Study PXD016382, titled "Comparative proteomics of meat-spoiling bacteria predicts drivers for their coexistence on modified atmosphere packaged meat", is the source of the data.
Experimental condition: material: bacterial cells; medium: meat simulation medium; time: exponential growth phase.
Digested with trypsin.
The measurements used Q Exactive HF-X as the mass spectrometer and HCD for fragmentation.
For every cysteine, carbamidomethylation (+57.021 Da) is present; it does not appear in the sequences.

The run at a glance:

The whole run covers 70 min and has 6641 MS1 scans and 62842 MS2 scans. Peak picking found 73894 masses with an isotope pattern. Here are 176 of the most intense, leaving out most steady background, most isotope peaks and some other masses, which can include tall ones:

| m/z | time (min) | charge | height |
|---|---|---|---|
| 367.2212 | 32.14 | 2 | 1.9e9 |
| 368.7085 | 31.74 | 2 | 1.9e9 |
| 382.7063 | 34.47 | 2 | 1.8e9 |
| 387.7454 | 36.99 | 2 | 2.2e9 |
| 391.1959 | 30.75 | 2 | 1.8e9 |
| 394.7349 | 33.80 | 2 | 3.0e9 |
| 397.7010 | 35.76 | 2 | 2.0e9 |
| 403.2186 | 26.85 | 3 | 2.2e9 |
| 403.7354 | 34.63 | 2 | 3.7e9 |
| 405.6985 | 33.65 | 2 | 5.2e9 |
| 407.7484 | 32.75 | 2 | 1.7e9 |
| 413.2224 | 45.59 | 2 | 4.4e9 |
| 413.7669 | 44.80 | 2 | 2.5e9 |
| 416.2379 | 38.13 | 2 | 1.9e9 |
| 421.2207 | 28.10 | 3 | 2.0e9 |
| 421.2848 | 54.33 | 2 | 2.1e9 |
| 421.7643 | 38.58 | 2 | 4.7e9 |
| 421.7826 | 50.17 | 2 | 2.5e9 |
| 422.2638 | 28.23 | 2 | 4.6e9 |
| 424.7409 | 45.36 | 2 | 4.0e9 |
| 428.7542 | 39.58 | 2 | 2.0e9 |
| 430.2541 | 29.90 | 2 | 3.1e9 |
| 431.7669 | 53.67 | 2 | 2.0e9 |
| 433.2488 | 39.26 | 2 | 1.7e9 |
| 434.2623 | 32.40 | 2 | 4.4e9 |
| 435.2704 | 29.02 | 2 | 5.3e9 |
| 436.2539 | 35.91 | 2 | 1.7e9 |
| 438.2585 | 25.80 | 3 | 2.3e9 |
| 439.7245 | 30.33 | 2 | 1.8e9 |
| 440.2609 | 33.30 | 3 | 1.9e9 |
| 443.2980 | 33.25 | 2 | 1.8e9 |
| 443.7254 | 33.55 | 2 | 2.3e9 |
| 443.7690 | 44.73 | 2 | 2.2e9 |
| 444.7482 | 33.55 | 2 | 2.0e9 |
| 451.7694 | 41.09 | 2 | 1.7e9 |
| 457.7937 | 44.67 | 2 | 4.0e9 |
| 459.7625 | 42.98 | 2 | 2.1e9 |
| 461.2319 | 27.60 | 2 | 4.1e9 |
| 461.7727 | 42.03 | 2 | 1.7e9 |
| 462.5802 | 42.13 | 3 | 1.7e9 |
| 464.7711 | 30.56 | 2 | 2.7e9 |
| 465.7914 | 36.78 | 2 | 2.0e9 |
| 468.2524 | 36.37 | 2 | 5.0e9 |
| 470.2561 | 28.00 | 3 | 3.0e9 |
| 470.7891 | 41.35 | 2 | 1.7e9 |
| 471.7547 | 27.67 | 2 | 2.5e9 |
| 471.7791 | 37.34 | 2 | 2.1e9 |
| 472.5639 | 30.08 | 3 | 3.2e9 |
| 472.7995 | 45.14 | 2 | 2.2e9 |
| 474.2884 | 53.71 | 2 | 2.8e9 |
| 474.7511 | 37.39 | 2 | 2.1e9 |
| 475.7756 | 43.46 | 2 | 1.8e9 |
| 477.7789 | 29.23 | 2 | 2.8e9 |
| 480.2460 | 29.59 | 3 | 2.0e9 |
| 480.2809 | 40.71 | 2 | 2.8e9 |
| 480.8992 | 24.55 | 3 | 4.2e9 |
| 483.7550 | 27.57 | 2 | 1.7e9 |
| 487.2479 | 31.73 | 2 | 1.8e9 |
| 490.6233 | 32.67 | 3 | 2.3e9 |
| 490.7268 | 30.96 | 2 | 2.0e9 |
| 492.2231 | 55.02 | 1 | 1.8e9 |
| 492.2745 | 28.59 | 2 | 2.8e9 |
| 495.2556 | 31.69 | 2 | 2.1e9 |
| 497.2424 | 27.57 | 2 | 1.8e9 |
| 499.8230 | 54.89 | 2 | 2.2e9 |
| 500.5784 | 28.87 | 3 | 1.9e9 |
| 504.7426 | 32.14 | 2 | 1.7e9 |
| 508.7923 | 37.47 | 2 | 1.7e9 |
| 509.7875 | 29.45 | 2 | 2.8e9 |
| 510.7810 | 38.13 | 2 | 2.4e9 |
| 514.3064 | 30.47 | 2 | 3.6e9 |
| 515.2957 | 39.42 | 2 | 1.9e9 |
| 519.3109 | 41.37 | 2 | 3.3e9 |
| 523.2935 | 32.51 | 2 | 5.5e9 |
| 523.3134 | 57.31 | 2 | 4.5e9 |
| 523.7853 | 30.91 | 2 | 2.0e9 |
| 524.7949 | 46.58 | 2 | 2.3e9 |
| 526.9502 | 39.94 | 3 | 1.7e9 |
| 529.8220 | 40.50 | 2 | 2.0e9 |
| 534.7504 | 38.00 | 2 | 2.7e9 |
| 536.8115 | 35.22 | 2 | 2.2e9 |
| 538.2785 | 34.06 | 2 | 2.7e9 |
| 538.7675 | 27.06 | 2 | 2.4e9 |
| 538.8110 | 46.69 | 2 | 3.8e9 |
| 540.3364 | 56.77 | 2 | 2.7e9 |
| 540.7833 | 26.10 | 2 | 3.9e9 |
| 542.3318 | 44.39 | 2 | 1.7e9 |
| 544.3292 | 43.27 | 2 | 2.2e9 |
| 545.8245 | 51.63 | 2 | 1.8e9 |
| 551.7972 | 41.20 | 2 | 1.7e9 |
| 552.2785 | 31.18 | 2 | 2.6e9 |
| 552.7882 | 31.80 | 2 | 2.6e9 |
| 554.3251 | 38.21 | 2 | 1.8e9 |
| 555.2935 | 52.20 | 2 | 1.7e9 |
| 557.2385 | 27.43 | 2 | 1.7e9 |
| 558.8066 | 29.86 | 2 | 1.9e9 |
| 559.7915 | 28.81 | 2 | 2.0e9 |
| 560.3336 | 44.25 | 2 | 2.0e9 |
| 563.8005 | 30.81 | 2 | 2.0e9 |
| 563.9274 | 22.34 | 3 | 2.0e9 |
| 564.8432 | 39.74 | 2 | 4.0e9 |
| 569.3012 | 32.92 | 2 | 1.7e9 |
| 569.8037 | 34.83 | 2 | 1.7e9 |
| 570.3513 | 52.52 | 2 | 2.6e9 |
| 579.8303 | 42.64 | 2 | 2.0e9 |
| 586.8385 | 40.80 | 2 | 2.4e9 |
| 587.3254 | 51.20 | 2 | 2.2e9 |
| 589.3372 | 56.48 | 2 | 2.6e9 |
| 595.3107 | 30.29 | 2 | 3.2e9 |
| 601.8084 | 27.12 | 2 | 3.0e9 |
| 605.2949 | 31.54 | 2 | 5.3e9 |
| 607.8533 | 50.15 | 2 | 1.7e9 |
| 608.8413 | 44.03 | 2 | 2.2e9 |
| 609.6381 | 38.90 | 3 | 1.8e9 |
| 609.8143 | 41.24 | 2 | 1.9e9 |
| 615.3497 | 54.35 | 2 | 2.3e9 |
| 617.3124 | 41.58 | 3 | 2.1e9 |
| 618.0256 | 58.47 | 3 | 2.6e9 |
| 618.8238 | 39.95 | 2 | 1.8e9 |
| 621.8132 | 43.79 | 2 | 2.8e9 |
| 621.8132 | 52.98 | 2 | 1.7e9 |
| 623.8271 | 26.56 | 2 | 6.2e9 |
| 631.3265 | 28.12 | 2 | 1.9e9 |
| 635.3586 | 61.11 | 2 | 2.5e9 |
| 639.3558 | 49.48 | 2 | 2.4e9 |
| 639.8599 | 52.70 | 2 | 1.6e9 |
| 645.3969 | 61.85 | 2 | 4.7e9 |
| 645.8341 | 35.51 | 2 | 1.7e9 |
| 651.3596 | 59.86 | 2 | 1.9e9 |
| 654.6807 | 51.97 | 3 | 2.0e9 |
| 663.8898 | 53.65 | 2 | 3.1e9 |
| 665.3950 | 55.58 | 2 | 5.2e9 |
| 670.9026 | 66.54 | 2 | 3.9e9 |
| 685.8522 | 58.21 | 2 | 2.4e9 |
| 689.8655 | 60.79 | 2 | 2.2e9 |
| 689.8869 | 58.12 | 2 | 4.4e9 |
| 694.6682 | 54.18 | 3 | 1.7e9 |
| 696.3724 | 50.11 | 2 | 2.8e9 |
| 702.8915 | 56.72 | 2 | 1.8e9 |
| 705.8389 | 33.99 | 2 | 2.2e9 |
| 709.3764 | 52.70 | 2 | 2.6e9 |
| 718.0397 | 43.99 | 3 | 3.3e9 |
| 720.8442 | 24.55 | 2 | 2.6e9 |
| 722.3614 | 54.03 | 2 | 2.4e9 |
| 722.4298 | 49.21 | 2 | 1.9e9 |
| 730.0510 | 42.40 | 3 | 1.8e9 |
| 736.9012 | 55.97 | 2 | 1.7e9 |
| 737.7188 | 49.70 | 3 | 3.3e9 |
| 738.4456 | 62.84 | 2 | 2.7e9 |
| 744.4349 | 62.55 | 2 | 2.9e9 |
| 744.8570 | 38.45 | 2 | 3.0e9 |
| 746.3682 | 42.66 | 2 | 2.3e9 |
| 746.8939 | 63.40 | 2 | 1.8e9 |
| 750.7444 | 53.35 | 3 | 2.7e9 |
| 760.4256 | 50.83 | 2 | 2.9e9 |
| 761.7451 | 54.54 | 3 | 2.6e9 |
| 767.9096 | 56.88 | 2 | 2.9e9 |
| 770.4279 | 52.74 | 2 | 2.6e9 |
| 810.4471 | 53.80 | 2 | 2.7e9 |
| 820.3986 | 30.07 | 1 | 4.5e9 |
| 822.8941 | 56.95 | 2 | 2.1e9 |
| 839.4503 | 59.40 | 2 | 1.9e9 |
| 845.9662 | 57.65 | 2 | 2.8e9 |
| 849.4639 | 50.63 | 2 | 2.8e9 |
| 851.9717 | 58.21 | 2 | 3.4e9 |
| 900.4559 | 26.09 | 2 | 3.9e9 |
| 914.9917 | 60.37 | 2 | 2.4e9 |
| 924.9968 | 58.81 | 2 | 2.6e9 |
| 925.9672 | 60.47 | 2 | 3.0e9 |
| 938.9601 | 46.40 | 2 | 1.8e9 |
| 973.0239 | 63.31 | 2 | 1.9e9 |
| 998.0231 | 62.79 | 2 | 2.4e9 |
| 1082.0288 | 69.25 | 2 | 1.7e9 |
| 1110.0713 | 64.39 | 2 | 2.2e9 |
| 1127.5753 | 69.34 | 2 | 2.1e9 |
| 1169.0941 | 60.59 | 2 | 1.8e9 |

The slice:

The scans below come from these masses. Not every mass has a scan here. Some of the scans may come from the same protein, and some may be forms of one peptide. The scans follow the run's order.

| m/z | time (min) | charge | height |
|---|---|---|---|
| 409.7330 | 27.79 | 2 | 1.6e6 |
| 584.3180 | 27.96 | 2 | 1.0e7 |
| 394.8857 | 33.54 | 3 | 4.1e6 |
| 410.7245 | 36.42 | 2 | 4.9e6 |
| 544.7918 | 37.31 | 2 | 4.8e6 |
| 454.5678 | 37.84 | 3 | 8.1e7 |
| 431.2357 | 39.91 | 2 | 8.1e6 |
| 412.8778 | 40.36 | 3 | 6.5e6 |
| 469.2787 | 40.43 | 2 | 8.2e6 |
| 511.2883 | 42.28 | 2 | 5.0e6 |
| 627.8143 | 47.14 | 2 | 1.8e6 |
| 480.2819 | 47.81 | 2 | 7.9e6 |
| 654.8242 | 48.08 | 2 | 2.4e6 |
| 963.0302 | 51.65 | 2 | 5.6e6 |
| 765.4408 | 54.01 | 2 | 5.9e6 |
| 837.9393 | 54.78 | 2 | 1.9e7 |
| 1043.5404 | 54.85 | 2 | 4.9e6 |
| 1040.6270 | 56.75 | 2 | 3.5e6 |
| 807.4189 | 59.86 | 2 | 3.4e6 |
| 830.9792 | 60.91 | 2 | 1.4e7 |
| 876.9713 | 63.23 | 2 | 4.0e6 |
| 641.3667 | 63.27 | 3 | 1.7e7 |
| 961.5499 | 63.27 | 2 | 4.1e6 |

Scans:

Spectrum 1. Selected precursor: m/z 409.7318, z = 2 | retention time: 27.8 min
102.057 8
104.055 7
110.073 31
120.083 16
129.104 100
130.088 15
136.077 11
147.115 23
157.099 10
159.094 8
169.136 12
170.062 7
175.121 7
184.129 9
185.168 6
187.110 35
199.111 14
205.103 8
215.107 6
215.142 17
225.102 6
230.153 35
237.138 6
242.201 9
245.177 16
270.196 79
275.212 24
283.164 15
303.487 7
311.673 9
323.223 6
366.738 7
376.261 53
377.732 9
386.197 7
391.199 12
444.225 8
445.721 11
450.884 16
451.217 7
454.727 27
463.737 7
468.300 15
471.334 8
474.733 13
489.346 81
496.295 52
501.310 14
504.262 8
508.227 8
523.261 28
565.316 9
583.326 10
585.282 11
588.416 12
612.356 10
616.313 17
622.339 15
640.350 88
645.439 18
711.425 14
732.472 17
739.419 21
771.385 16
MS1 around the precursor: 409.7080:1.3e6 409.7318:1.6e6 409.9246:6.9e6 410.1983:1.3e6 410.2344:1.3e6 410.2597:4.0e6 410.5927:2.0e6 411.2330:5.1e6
Peak labels: M immonium (104.055); y1-NH3 (130.088); y1 (147.115); y5 (501.310)
Sequence: M[+15.9949]AVPTGVK [30%]
From: PTS sugar transporter subunit IIB (RAK27_00270, A0AAW9JP29), if the peptide is right

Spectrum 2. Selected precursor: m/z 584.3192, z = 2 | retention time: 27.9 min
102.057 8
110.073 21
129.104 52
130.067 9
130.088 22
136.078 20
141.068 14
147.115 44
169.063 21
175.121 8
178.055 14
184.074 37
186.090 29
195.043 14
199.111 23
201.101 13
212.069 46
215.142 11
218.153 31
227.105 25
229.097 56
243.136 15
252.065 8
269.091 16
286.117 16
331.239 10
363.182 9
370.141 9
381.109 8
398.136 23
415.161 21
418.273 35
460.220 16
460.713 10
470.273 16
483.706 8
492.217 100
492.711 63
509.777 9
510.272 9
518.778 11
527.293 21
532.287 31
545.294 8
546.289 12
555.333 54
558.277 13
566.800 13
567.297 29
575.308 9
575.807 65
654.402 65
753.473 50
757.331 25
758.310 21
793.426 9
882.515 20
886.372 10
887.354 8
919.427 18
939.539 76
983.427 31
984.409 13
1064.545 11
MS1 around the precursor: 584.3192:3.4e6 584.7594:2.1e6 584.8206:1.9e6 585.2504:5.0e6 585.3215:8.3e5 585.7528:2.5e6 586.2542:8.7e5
Peak labels: E immonium (102.057); H immonium (110.073); y1-H2O (129.104); y1-NH3 (130.088); y1 (147.115); a2 (201.101); b2-NH3 (212.069); y2 (218.153); b2 (229.097); b3-NH3 (269.091); b3 (286.117); y3 (331.239); b4-NH3 (398.136); b4 (415.161); y4 (418.273); y9(2+) (470.273); y10-NH3(2+) (518.778); y10(2+) (527.293); y5 (555.333); precursor-H2O(2+) (575.308); precursor-NH3(2+) (575.807); y6 (654.402); y7 (753.473); y8 (882.515); y9 (939.539)
Sequence: NNGEVVHSLAK [99%]
From: Aspartate--ammonia ligase (asnA, A0AAW9JTR1)

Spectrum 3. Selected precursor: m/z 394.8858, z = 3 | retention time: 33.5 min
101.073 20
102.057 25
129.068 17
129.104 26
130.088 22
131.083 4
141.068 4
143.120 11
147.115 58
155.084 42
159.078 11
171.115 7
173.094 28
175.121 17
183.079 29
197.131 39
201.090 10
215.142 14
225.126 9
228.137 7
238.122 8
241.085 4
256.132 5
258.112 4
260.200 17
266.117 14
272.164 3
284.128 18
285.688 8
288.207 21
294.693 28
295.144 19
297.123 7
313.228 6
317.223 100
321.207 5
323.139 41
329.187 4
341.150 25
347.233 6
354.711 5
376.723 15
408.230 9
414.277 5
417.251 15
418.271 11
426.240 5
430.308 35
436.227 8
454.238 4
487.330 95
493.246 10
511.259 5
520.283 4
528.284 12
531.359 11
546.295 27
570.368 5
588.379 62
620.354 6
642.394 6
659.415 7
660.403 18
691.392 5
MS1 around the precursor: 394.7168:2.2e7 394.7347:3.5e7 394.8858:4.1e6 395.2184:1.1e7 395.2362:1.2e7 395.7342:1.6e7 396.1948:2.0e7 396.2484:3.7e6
Peak labels: y1-NH3 (130.088); a2 (143.120); y1 (147.115); b2 (171.115); b4 (436.227); y4 (520.283)
Sequence: LGHQINPEFK [25%]
From: 6-phospho-beta-glucosidase (RAK27_10365, A0AAW9K2V9), if the peptide is right

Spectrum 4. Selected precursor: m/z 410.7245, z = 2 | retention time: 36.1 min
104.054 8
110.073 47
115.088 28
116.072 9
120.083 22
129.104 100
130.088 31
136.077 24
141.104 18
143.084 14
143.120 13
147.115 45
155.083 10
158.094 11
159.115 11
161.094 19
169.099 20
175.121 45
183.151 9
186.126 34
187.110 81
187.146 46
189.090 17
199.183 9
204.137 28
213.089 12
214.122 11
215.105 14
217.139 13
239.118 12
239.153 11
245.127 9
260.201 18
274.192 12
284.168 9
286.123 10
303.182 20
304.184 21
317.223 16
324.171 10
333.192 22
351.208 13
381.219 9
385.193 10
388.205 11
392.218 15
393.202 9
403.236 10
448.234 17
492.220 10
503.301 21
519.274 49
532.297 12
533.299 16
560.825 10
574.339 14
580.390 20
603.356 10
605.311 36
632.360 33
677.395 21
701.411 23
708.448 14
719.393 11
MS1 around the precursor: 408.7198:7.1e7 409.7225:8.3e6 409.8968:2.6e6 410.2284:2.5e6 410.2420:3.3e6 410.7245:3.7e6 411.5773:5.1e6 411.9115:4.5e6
Peak labels: y1-NH3 (158.094); a2 (161.094); y1 (175.121); b2 (189.090); y2-NH3 (245.127); y3 (448.234); y4 (519.274); y5 (632.360); y6 (719.393)
Sequence: TSIAWSR [99%]
From: 6-phospho-beta-glucosidase (RAK27_10365, A0AAW9K2V9)

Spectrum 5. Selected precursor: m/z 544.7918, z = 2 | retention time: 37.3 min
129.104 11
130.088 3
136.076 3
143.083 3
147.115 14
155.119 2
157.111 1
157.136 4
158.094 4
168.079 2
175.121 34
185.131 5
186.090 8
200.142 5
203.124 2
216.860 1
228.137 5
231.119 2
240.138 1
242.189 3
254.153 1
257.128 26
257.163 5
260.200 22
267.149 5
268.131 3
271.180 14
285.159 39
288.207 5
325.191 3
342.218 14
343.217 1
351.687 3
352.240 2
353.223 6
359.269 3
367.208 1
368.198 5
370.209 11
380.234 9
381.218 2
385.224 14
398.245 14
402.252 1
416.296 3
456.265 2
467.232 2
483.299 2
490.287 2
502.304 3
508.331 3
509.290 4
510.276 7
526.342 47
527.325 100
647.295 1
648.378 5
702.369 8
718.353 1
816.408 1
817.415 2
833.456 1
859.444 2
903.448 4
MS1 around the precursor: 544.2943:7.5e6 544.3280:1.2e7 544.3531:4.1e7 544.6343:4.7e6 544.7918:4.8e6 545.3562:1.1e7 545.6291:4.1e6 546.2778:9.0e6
Peak labels: y1-H2O (157.111); a2 (157.136); y1-NH3 (158.094); y1 (175.121); b2 (185.131); b3-H2O (254.153); y6(2+) (351.687); b4-H2O (368.198); y4 (490.287); y6 (702.369); y7 (816.408); y7 isotope (817.415); y8 (903.448)
Sequence: LASNPDLMAR via the M+1 peak [80%]
From: Two-component system activity regulator YycH (yycH, A0AAW9K5I2), if the peptide is right

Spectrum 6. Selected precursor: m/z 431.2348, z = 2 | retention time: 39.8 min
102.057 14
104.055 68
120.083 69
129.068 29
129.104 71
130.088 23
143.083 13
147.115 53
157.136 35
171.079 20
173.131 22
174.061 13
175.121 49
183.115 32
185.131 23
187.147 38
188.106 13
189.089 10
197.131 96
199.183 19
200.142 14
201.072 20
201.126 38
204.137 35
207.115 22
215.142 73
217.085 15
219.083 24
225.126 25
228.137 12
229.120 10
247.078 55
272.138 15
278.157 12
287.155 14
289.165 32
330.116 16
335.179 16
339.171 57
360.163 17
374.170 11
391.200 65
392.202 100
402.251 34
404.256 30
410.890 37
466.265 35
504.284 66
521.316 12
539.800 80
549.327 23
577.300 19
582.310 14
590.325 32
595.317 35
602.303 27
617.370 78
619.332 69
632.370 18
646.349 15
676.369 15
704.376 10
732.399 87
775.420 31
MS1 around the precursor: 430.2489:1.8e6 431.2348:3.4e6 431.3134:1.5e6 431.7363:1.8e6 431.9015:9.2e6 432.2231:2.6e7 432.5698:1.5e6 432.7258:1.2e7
Peak labels: a1 (102.057); M immonium (104.055); y1-H2O (129.104); y1-NH3 (130.088); y1 (147.115); a2 (215.142); b2-H2O (225.126); int. LGG (228.137); y2 (278.157); y3 (335.179); b3-H2O (339.171); y4 (392.202); y6-NH3 (602.303); y6 (619.332)
Sequence: EINLGGMK [99%]
From: PTS sugar transporter subunit IIB (RAK27_00270, A0AAW9JP29)
Likely co-fragmented peptide: MDLISER (2+), giving y1 (175.121); b2 (247.078); b3 (360.163); y3 (391.200); y4 (504.284); y5 (617.370); y6 (732.399)

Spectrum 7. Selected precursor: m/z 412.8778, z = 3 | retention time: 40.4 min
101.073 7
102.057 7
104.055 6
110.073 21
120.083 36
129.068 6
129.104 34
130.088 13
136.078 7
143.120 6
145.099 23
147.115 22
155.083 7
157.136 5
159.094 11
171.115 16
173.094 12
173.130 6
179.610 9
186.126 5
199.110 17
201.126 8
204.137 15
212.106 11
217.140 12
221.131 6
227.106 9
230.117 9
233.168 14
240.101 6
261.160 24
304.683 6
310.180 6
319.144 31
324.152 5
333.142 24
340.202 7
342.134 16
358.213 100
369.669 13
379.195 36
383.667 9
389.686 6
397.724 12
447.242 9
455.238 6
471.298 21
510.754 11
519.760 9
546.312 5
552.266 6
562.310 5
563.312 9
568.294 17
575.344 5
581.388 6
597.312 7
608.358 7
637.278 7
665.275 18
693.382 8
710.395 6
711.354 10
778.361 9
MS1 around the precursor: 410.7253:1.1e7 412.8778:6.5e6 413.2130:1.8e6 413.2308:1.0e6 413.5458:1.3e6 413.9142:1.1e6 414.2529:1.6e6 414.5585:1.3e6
Peak labels: E immonium (102.057); H immonium (110.073); y1-H2O (129.104); y1-NH3 (130.088); y1 (147.115); W immonium (159.094); a2 (171.115); y4(2+) (179.610); y2-H2O (186.126); b2 (199.110); y2 (204.137); int. PGG (212.106); y3 (261.160); y6(2+) (304.683); y4-H2O (340.202); int. PED (342.134); y4 (358.213); y10(3+) (379.195); b6(2+) (383.667); y7(2+) (397.724); y8(2+) (455.238); y5 (471.298); y9-H2O(2+) (510.754); y9(2+) (519.760); int. DWHL (552.266); y6 (608.358); int. PEDWH (665.275); int. PEDWHL (778.361)
Sequence: TPEDWHLPGGK [99%]
From: LssY C-terminal domain-containing protein (RAK27_10025, A0AAW9JTV0)

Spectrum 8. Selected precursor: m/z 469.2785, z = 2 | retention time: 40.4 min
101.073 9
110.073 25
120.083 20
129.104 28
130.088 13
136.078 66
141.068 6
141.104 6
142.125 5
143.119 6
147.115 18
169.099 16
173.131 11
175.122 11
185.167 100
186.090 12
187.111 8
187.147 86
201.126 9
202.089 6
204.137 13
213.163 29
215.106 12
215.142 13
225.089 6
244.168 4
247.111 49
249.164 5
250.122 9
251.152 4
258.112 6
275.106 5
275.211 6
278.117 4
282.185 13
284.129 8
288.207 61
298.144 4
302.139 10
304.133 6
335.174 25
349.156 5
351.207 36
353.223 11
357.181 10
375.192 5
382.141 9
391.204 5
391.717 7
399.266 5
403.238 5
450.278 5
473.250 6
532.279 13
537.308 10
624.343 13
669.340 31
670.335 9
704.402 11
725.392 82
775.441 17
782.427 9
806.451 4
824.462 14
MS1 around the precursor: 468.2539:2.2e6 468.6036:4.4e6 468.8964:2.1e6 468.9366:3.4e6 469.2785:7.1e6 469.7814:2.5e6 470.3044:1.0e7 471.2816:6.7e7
Peak labels: F immonium (120.083); y1-H2O (129.104); y1-NH3 (130.088); y1 (147.115); a2 (185.167); y2-NH3 (187.111); y2 (204.137); b2 (213.163); y3 (351.207); int. VTSS (375.192); int. SVFG (391.204); y4 (450.278); y5 (537.308); y6 (624.343); y7 (725.392); y8-H2O (806.451); y8 (824.462)
Sequence: IVTSSVFGK [99%]
From: LssY C-terminal domain-containing protein (RAK27_10025, A0AAW9JTV0)

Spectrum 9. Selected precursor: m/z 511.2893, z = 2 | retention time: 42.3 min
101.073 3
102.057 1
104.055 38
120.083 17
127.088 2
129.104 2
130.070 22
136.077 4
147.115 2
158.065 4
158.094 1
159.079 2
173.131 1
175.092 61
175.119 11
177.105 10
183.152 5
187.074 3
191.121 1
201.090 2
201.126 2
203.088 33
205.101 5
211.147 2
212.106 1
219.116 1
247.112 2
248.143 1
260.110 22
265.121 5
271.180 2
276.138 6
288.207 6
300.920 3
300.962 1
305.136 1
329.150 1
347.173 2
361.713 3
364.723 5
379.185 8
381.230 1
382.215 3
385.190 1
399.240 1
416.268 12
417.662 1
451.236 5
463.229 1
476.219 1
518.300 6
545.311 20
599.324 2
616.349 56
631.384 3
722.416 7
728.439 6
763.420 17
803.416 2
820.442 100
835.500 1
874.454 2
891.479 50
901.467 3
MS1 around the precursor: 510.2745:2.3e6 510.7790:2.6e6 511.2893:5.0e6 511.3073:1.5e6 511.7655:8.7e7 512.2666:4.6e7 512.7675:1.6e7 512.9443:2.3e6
Peak labels: E immonium (102.057); y1-H2O (129.104); Y immonium (136.077); y1 (147.115); a2 (159.079); b2 (187.074); y6(2+) (361.713); y6 (722.416); y7 (835.500)
Sequence: GEIPTYTLK [90%]
From: 6-phospho-beta-glucosidase (RAK27_10365, A0AAW9K2V9)
Likely co-fragmented peptide: MAGFAEQLR (2+), giving b2 (203.088); b3 (260.110); y2 (288.207); y3 (416.268); y4 (545.311); y5 (616.349); y6 (763.420); y7 (820.442); y8 (891.479)

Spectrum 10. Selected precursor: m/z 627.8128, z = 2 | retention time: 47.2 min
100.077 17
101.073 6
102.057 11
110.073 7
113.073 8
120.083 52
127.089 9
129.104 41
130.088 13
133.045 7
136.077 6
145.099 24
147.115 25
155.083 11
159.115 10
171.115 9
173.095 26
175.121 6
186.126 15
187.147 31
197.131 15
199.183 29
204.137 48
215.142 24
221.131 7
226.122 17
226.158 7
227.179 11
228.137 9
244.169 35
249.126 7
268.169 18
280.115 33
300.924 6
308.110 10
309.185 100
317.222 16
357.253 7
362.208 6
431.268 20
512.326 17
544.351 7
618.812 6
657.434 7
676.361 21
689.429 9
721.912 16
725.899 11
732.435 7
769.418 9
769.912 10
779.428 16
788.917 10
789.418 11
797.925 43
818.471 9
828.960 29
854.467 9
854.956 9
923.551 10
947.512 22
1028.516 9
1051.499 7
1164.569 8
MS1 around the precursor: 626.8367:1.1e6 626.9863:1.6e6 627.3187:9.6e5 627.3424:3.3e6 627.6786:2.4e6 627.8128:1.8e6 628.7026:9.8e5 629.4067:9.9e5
Peak labels: E immonium (102.057); F immonium (120.083); y1-H2O (129.104); y1-NH3 (130.088); a1 (133.045); y1 (147.115); a2 (280.115); b2 (308.110); precursor-H2O(2+) (618.812); y7 (689.429); y8 (818.471); y9 (947.512)
Sequence: CFEEALTGSLK [90%]
From: Aspartate--ammonia ligase (asnA, A0AAW9JTR1)

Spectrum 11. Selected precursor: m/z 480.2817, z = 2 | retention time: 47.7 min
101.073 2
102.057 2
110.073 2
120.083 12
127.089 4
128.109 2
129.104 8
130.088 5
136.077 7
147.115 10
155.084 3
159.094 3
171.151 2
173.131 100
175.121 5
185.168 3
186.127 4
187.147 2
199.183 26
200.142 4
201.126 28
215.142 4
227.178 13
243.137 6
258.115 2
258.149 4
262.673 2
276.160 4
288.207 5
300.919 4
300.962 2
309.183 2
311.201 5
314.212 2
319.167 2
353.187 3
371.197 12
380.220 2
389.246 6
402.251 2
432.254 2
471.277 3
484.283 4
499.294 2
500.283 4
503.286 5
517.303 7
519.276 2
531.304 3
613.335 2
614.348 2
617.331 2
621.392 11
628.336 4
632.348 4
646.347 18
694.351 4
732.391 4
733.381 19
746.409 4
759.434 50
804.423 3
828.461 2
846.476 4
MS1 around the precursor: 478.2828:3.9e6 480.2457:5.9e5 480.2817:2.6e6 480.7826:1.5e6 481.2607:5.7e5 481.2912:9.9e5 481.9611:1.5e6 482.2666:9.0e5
Peak labels: Q immonium (101.073); E immonium (102.057); y1-H2O (129.104); y1-NH3 (130.088); y1 (147.115); a2 (173.131); int. LL-CO (199.183); b2 (201.126); int. LE-CO (215.142); int. LL (227.178); int. LE (243.137); y2-H2O (258.149); y2 (276.160); b3 (314.212); int. LEQ-H2O (353.187); int. LEQ (371.197); y6(2+) (380.220); y3 (389.246); precursor-H2O(2+) (471.277); int. LLEQ (484.283); y4-H2O (499.294); y4-NH3 (500.283); y4 (517.303); y5-H2O (628.336); y5 (646.347); y6 (759.434)
Sequence: SLLEQLEK [99%]
From: Aspartate--ammonia ligase (asnA, A0AAW9JTR1)

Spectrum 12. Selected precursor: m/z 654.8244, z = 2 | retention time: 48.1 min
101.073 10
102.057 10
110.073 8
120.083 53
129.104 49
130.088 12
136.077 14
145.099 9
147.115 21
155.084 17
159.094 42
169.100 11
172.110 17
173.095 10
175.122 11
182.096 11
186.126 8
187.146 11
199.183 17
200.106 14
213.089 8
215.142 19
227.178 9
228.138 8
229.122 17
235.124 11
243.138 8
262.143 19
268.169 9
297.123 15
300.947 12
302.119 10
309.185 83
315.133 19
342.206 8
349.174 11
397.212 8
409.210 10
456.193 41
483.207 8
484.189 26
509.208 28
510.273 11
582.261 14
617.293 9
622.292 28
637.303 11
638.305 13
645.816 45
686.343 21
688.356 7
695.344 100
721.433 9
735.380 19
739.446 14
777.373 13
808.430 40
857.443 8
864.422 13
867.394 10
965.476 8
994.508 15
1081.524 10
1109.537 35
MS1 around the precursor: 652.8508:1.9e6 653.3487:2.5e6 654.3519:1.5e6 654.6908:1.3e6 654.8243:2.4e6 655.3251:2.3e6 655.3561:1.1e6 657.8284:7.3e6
Peak labels: a1 (101.073); F immonium (120.083); y1-H2O (129.104); y1-NH3 (130.088); int. AT-CO (145.099); y1 (147.115); int. AT-H2O (155.084); W immonium (159.094); a2 (172.110); int. AT (173.095); b2-H2O (182.096); b2 (200.106); int. IGG (228.138); y2 (262.143); b3-H2O (297.123); int. DW (302.119); b3 (315.133); y3 (409.210); b4-H2O (483.207); b4-NH3 (484.189); precursor-H2O(2+) (645.816); y7 (695.344); y8 (808.430); y9 (994.508); y10 (1109.537)
Sequence: QADWIGGATFDK [99%]
From: LssY C-terminal domain-containing protein (RAK27_10025, A0AAW9JTV0)
Likely co-fragmented peptide: KLPAVETLGSTEIICSDK (3+), giving y3 (349.174); y4 (509.208); y5 (622.292); y6 (735.380); b7 (739.446); y7 (864.422); y8 (965.476)

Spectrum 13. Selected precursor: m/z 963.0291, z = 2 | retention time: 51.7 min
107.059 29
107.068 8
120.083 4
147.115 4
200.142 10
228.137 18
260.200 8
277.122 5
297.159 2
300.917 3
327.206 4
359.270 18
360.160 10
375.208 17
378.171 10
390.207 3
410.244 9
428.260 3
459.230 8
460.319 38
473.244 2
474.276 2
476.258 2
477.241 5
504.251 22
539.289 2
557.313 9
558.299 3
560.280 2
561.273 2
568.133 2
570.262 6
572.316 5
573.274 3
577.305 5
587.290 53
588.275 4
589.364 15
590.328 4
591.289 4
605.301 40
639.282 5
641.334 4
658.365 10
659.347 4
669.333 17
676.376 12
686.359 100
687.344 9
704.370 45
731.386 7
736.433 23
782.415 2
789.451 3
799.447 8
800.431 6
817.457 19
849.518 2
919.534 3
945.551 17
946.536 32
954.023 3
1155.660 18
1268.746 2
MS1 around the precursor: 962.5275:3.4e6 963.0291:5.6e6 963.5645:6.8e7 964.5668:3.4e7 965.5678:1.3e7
Peak labels: a2 (200.142); b2 (228.137); b6-NH3 (639.282); y8 (731.386); y12 (1155.660); y13 (1268.746)
Sequence: QVANNELPLTIGGGIGQSR via the M+1 peak [55%]
From: Aspartate--ammonia ligase (asnA, A0AAW9JTR1), if the peptide is right

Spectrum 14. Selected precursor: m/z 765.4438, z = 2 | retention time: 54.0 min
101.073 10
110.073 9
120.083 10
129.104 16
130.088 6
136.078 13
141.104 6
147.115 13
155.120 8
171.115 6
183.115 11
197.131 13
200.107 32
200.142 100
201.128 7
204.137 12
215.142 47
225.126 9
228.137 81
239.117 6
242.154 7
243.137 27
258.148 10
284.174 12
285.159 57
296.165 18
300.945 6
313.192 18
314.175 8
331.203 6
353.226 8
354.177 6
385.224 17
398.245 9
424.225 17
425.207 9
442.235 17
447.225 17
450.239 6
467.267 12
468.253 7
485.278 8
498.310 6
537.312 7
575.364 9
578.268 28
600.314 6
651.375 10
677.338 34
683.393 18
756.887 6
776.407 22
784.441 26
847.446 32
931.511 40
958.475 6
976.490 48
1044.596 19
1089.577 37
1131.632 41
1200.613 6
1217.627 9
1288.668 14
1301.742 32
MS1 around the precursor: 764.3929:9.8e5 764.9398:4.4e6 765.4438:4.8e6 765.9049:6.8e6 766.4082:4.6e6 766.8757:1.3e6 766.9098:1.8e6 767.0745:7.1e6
Peak labels: Q immonium (101.073); H immonium (110.073); F immonium (120.083); y1-H2O (129.104); y1-NH3 (130.088); y1 (147.115); int. IG (171.115); int. LS-H2O (183.115); int. IT-H2O (197.131); a2 (200.142); int. LS (201.128); int. IT (215.142); b2 (228.137); int. TH (239.117); int. QI (242.154); int. GLS (258.148); y2 (284.174); b3 (285.159); y3 (385.224); b4 (398.245); b5-H2O (467.267); b5-NH3 (468.253); b5 (485.278); y4 (498.310); y12(2+) (651.375); y6 (683.393); y7 (784.441); y8 (931.511); y9 (1044.596); y10 (1131.632); y12 (1301.742)
Sequence: NIGLSLFTGQITHK via the M+1 peak [99%]
From: LssY C-terminal domain-containing protein (RAK27_10025, A0AAW9JTV0)

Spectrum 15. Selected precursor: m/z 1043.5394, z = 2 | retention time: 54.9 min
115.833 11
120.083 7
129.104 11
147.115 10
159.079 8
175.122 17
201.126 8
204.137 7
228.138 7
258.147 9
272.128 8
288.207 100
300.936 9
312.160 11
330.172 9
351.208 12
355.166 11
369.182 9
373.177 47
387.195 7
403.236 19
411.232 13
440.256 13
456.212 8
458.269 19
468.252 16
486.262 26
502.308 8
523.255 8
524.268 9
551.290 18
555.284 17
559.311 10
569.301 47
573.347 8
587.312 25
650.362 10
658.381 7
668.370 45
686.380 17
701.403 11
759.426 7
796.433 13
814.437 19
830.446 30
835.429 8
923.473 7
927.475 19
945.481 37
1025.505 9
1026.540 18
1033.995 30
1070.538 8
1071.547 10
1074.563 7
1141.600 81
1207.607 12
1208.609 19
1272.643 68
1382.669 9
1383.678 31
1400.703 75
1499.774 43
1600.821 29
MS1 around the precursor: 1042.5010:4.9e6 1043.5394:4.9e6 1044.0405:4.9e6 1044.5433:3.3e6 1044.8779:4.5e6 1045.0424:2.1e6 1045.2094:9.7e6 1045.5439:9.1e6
Peak labels: b2 (159.079); y1 (175.122); int. TV (201.126); int. VQ (228.138); b3 (258.147); int. GVD (272.128); y2 (288.207); int. VPD (312.160); int. DLT (330.172); b4-H2O (355.166); b4 (373.177); y3 (403.236); a5 (458.269); b5-H2O (468.252); b5 (486.262); y4 (502.308); b6-H2O (569.301); y5 (573.347); b6 (587.312); a7 (658.381); b7-H2O (668.370); b7 (686.380); y6 (701.403); b8-H2O (796.433); b8 (814.437); y7 (830.446); b9-H2O (927.475); b9 (945.481); y9-NH3 (1025.505); b10-H2O (1026.540); b11 (1141.600); y11 (1272.643); y12-NH3 (1383.678); y12 (1400.703); y13 (1499.774); y14 (1600.821)
Sequence: TGVDLTVQMVPDEQAVDIR [99%]
From: PTS sugar transporter subunit IIB (RAK27_00270, A0AAW9JP29)

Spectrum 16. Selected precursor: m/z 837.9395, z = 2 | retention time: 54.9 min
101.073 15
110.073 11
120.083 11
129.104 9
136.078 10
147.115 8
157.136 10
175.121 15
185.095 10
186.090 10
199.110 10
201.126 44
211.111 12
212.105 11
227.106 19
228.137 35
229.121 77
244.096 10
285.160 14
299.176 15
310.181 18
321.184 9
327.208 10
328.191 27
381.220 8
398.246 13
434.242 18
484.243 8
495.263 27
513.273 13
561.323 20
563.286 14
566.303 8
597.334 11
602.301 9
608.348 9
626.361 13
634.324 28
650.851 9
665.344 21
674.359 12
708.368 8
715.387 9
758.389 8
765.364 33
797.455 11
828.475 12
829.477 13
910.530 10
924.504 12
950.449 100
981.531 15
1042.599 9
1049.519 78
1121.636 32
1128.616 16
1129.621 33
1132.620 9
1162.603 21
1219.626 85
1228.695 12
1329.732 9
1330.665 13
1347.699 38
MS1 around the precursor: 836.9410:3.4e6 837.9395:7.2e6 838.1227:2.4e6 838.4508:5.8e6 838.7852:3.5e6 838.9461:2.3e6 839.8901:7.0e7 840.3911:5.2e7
Peak labels: Q immonium (101.073); y1 (175.121); int. QG (186.090); a2 (201.126); b2-H2O (211.111); int. VQ (228.137); b2 (229.121); int. VQG (285.160); int. QGL (299.176); b3-H2O (310.181); int. VVQ (327.208); b3 (328.191); int. VQGL (398.246); y4 (434.242); b5-H2O (495.263); b5 (513.273); y5 (563.286); b6-H2O (608.348); b6 (626.361); y6 (634.324); y13-H2O(2+) (665.344); y7 (765.364); y9 (950.449); y10 (1049.519); y11 (1162.603); y12 (1219.626); y13-NH3 (1330.665)
Sequence: EVVQGLVNAMAETASR [99%]
From: Aspartate--ammonia ligase (asnA, A0AAW9JTR1)
Likely co-fragmented peptide: ILHTLTNMGPSPEPNLTVLYSSK (3+), giving y1 (147.115); y3 (321.184); y4 (484.243); y5 (597.334); y7 (797.455); b8 (924.504); b9 (981.531); y10 (1121.636)

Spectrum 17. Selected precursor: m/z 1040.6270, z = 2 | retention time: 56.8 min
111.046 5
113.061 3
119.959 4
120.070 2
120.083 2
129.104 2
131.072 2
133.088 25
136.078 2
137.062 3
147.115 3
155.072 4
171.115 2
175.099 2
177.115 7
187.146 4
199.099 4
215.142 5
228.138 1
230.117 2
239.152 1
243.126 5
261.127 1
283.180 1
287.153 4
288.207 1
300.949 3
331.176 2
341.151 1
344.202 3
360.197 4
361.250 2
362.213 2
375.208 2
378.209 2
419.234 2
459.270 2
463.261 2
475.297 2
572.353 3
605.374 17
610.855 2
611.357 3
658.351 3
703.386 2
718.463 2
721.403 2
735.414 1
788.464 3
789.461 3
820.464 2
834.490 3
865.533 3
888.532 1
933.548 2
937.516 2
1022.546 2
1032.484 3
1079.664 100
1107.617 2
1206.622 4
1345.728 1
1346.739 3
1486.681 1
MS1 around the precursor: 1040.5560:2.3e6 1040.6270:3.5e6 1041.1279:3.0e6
Peak labels: none
Sequence: none found

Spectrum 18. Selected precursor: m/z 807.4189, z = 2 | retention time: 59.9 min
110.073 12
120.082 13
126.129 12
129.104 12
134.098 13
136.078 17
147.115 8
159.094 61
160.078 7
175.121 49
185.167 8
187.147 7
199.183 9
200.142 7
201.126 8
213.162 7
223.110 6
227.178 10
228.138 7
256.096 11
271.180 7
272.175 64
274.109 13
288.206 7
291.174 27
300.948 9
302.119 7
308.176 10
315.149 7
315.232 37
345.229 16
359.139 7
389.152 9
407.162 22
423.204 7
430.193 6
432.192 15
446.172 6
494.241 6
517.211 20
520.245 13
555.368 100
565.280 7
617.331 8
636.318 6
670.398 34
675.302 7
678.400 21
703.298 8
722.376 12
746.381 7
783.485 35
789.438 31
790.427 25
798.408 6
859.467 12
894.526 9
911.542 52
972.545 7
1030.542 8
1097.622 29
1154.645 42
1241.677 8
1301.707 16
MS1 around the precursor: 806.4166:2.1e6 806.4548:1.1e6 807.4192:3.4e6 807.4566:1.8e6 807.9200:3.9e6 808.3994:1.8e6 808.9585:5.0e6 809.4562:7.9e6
Peak labels: W immonium (159.094); y1 (175.121); b3-H2O (256.096); y2-NH3 (271.180); b3 (274.109); y2 (288.206); int. DW (302.119); int. WQ (315.149); y3 (345.229); int. DWG (359.139); int. SDW (389.152); int. WGW (430.193); int. SDWG (446.172); b5 (517.211); y5 (555.368); y6 (670.398); b6 (703.298); y7 (783.485); precursor-H2O(2+) (798.408); y8 (911.542); y9 (1097.622); y10 (1154.645)
Sequence: ASDWGWQIDPIGLR [99%]
From: 6-phospho-beta-glucosidase (RAK27_10365, A0AAW9K2V9)

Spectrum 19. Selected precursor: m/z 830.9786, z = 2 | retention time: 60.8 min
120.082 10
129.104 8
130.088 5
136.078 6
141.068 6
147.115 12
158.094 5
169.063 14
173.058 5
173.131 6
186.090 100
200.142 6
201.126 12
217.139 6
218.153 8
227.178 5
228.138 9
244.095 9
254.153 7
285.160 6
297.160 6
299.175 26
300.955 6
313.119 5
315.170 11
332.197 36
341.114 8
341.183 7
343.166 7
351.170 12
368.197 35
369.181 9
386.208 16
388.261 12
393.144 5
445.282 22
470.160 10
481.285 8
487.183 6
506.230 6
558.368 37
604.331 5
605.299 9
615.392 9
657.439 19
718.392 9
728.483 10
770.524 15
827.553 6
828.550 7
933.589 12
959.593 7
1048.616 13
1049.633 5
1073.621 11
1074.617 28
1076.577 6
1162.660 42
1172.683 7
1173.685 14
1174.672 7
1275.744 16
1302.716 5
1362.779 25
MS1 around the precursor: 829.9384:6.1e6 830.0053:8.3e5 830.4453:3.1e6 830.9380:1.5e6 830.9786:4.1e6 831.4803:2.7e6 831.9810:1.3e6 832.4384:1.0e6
Peak labels: y1-H2O (129.104); y1-NH3 (130.088); Y immonium (136.078); y1 (147.115); a2 (158.094); b2-NH3 (169.063); b2 (186.090); y2-H2O (200.142); y2-NH3 (201.126); y2 (218.153); int. LI (227.178); int. NL (228.138); b3 (299.175); y3-NH3 (315.170); y3 (332.197); int. IND (343.166); b4-H2O (368.197); b4-NH3 (369.181); b4 (386.208); int. NDY (393.144); y4 (445.282); b5-H2O (481.285); int. INDY (506.230); y5 (558.368); y6 (657.439); y7 (770.524); y8 (933.589); y9 (1048.616); y10 (1162.660); y11 (1275.744); y12 (1362.779)
Sequence: ANLSINDYLVLINAK [99%]
From: SGNH/GDSL hydrolase family protein (RAK27_08070, A0AAW9JYN4)

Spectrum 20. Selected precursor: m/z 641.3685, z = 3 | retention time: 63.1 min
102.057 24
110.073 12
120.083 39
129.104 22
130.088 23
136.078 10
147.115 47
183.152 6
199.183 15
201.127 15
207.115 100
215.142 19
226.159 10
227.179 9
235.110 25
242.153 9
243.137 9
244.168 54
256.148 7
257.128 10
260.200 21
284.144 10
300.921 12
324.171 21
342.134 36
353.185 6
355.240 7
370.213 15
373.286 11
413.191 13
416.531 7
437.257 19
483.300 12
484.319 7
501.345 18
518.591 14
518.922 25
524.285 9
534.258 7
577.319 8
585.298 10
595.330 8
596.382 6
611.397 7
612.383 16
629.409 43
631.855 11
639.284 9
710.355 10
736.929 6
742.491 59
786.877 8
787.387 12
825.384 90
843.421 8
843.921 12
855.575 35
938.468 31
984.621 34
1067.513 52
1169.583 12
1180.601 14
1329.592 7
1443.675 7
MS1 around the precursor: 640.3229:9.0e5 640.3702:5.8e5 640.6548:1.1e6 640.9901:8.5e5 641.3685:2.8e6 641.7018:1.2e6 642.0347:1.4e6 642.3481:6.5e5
Peak labels: E immonium (102.057); H immonium (110.073); y1-H2O (129.104); y1-NH3 (130.088); y1 (147.115); int. LI-CO (199.183); int. LS (201.127); int. IE-CO (215.142); int. LI (227.179); int. IQ (242.153); int. IE (243.137); int. QQ (257.128); y2 (260.200); b3 (324.171); int. LIQ (355.240); int. IQQ (370.213); y3 (373.286); b8(2+) (413.191); b4 (437.257); int. LIQQ (483.300); y4-NH3 (484.319); y4 (501.345); b5 (524.285); b10(2+) (534.258); b6-H2O (577.319); b6 (595.330); y5-NH3 (612.383); y5 (629.409); b7 (710.355); y6 (742.491); b8 (825.384); y7 (855.575); b9 (938.468); y8 (984.621); b10 (1067.513); b11 (1180.601)
Sequence: SVHLSADDIELIQQLLK [99%]
From: PTS sugar transporter subunit IIB (RAK27_00270, A0AAW9JP29)

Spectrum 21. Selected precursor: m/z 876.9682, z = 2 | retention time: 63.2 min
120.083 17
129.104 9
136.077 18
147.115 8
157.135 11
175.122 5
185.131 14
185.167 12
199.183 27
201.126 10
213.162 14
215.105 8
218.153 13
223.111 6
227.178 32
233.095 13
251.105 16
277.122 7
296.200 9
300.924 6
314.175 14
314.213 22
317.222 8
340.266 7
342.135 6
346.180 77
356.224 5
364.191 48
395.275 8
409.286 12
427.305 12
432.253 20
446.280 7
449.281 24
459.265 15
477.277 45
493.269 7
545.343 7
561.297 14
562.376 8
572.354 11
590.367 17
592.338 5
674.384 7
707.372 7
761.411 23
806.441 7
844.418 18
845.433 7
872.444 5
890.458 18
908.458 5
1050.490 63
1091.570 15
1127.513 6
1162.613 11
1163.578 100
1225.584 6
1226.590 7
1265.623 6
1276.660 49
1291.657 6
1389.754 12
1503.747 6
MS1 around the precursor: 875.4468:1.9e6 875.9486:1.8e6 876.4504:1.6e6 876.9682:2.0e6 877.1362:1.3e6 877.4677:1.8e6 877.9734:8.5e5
Peak labels: y1-H2O (129.104); Y immonium (136.077); y1 (147.115); int. LL-CO (199.183); y2-NH3 (201.126); int. DV (215.105); y2 (218.153); a2 (223.111); int. LL (227.178); b2-H2O (233.095); b2 (251.105); int. SLL-H2O (296.200); int. SLL (314.213); y3 (317.222); int. LLI (340.266); b3-H2O (346.180); b3 (364.191); y4 (432.253); a4 (449.281); b4-H2O (459.265); b4 (477.277); y5 (561.297); b5-H2O (572.354); b5 (590.367); y6 (674.384); y7 (761.411); y8-H2O (872.444); y8 (890.458); y9 (1050.490); y10 (1163.578); y11 (1276.660); y12 (1389.754)
Sequence: YSLLILCESIEDVAK [99%]
From: PTS sugar transporter subunit IIB (RAK27_00270, A0AAW9JP29)

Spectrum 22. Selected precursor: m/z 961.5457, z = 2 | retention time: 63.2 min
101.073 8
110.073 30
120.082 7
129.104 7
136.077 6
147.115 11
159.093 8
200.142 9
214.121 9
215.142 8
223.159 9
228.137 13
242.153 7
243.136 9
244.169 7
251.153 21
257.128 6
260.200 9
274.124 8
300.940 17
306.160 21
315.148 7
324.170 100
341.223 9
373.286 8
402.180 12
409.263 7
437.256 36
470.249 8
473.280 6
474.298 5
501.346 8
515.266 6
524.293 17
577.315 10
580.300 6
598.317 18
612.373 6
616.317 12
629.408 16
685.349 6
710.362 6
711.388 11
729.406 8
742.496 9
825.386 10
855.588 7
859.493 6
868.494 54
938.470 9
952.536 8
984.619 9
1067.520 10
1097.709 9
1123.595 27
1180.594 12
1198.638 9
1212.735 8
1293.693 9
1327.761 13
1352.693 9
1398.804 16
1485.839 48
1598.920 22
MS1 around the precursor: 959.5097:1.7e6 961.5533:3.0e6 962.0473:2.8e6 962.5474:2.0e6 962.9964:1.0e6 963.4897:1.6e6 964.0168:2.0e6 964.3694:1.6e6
The same neutral mass as scan 20, in a different charge state and at about the same time. Recurring here: scan 20's b11, y1, y2, y3, y4, y5, y6 and y8.
Peak labels: Q immonium (101.073); H immonium (110.073); y1-H2O (129.104); y1 (147.115); int. IE-CO (215.142); int. HL-CO (223.159); int. IQ (242.153); int. IE (243.136); int. HL (251.153); int. QQ (257.128); y2 (260.200); b3-H2O (306.160); b3 (324.170); y3 (373.286); a4 (409.263); b4 (437.256); y4 (501.346); b5 (524.293); b6-H2O (577.315); y5-NH3 (612.373); y5 (629.408); b7 (710.362); y6 (742.496); b8 (825.386); y15-H2O(2+) (859.493); y15(2+) (868.494); b9 (938.470); precursor-H2O(2+) (952.536); y8 (984.619); b10 (1067.520); y9 (1097.709); b11 (1180.594); y10 (1212.735); b12 (1293.693); y11 (1327.761); y12 (1398.804); y13 (1485.839); y14 (1598.920)
Sequence: SVHLSADDIELIQQLLK [99%]
From: PTS sugar transporter subunit IIB (RAK27_00270, A0AAW9JP29)

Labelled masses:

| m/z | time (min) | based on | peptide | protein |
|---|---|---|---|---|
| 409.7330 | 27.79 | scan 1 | M[+15.9949]AVPTGVK (only a guess) | PTS sugar transporter subunit IIB (A0AAW9JP29), if the peptide is right |
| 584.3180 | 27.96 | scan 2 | NNGEVVHSLAK | asnA |
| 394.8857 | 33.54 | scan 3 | LGHQINPEFK (only a guess) | 6-phospho-beta-glucosidase (A0AAW9K2V9), if the peptide is right |
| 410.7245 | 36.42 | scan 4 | TSIAWSR | 6-phospho-beta-glucosidase (A0AAW9K2V9) |
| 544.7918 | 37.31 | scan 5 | LASNPDLMAR via the M+1 peak (uncertain) | yycH, if the peptide is right |
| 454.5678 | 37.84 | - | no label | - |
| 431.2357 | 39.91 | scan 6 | EINLGGMK | PTS sugar transporter subunit IIB (A0AAW9JP29) |
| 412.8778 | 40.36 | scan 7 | TPEDWHLPGGK | LssY C-terminal domain-containing protein (A0AAW9JTV0) |
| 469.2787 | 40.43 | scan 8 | IVTSSVFGK | LssY C-terminal domain-containing protein (A0AAW9JTV0) |
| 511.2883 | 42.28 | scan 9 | GEIPTYTLK | 6-phospho-beta-glucosidase (A0AAW9K2V9) |
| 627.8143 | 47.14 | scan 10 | CFEEALTGSLK | asnA |
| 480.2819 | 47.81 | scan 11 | SLLEQLEK | asnA |
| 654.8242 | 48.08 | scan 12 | QADWIGGATFDK | LssY C-terminal domain-containing protein (A0AAW9JTV0) |
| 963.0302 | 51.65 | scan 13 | QVANNELPLTIGGGIGQSR via the M+1 peak (uncertain) | asnA, if the peptide is right |
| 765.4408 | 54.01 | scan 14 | NIGLSLFTGQITHK via the M+1 peak | LssY C-terminal domain-containing protein (A0AAW9JTV0) |
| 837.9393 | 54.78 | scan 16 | EVVQGLVNAMAETASR | asnA |
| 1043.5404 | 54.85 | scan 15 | TGVDLTVQMVPDEQAVDIR | PTS sugar transporter subunit IIB (A0AAW9JP29) |
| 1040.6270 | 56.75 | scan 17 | no label | - |
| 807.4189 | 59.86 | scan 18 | ASDWGWQIDPIGLR | 6-phospho-beta-glucosidase (A0AAW9K2V9) |
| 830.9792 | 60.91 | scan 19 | ANLSINDYLVLINAK | SGNH/GDSL hydrolase family protein (A0AAW9JYN4) |
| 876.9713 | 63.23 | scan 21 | YSLLILCESIEDVAK | PTS sugar transporter subunit IIB (A0AAW9JP29) |
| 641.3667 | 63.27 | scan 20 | SVHLSADDIELIQQLLK | PTS sugar transporter subunit IIB (A0AAW9JP29) |
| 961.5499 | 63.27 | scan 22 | SVHLSADDIELIQQLLK | PTS sugar transporter subunit IIB (A0AAW9JP29) |

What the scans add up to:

- Scans 2, 10, 11 and 16: 4 peptides of Aspartate--ammonia ligase (asnA, A0AAW9JTR1). These scans cover residues 29-39, 75-85, 144-159 and 261-268 of its 334 residues. Scan 13 may belong here too.
- Scans 4, 9 and 18: 3 peptides of 6-phospho-beta-glucosidase (RAK27_10365, A0AAW9K2V9). These scans cover residues 83-89, 270-278 and 342-355 of its 475 residues. Scan 3 may belong here too.
- Scans 6, 15, 20, 21 and 22: 4 peptides of PTS sugar transporter subunit IIB (RAK27_00270, A0AAW9JP29). These scans cover residues 77-91, 101-108 and 119-154 of its 157 residues. Scan 1 may belong here too.
- Scans 7, 8, 12 and 14: 4 peptides of LssY C-terminal domain-containing protein (RAK27_10025, A0AAW9JTV0). These scans cover residues 122-130 and 171-207 of its 274 residues.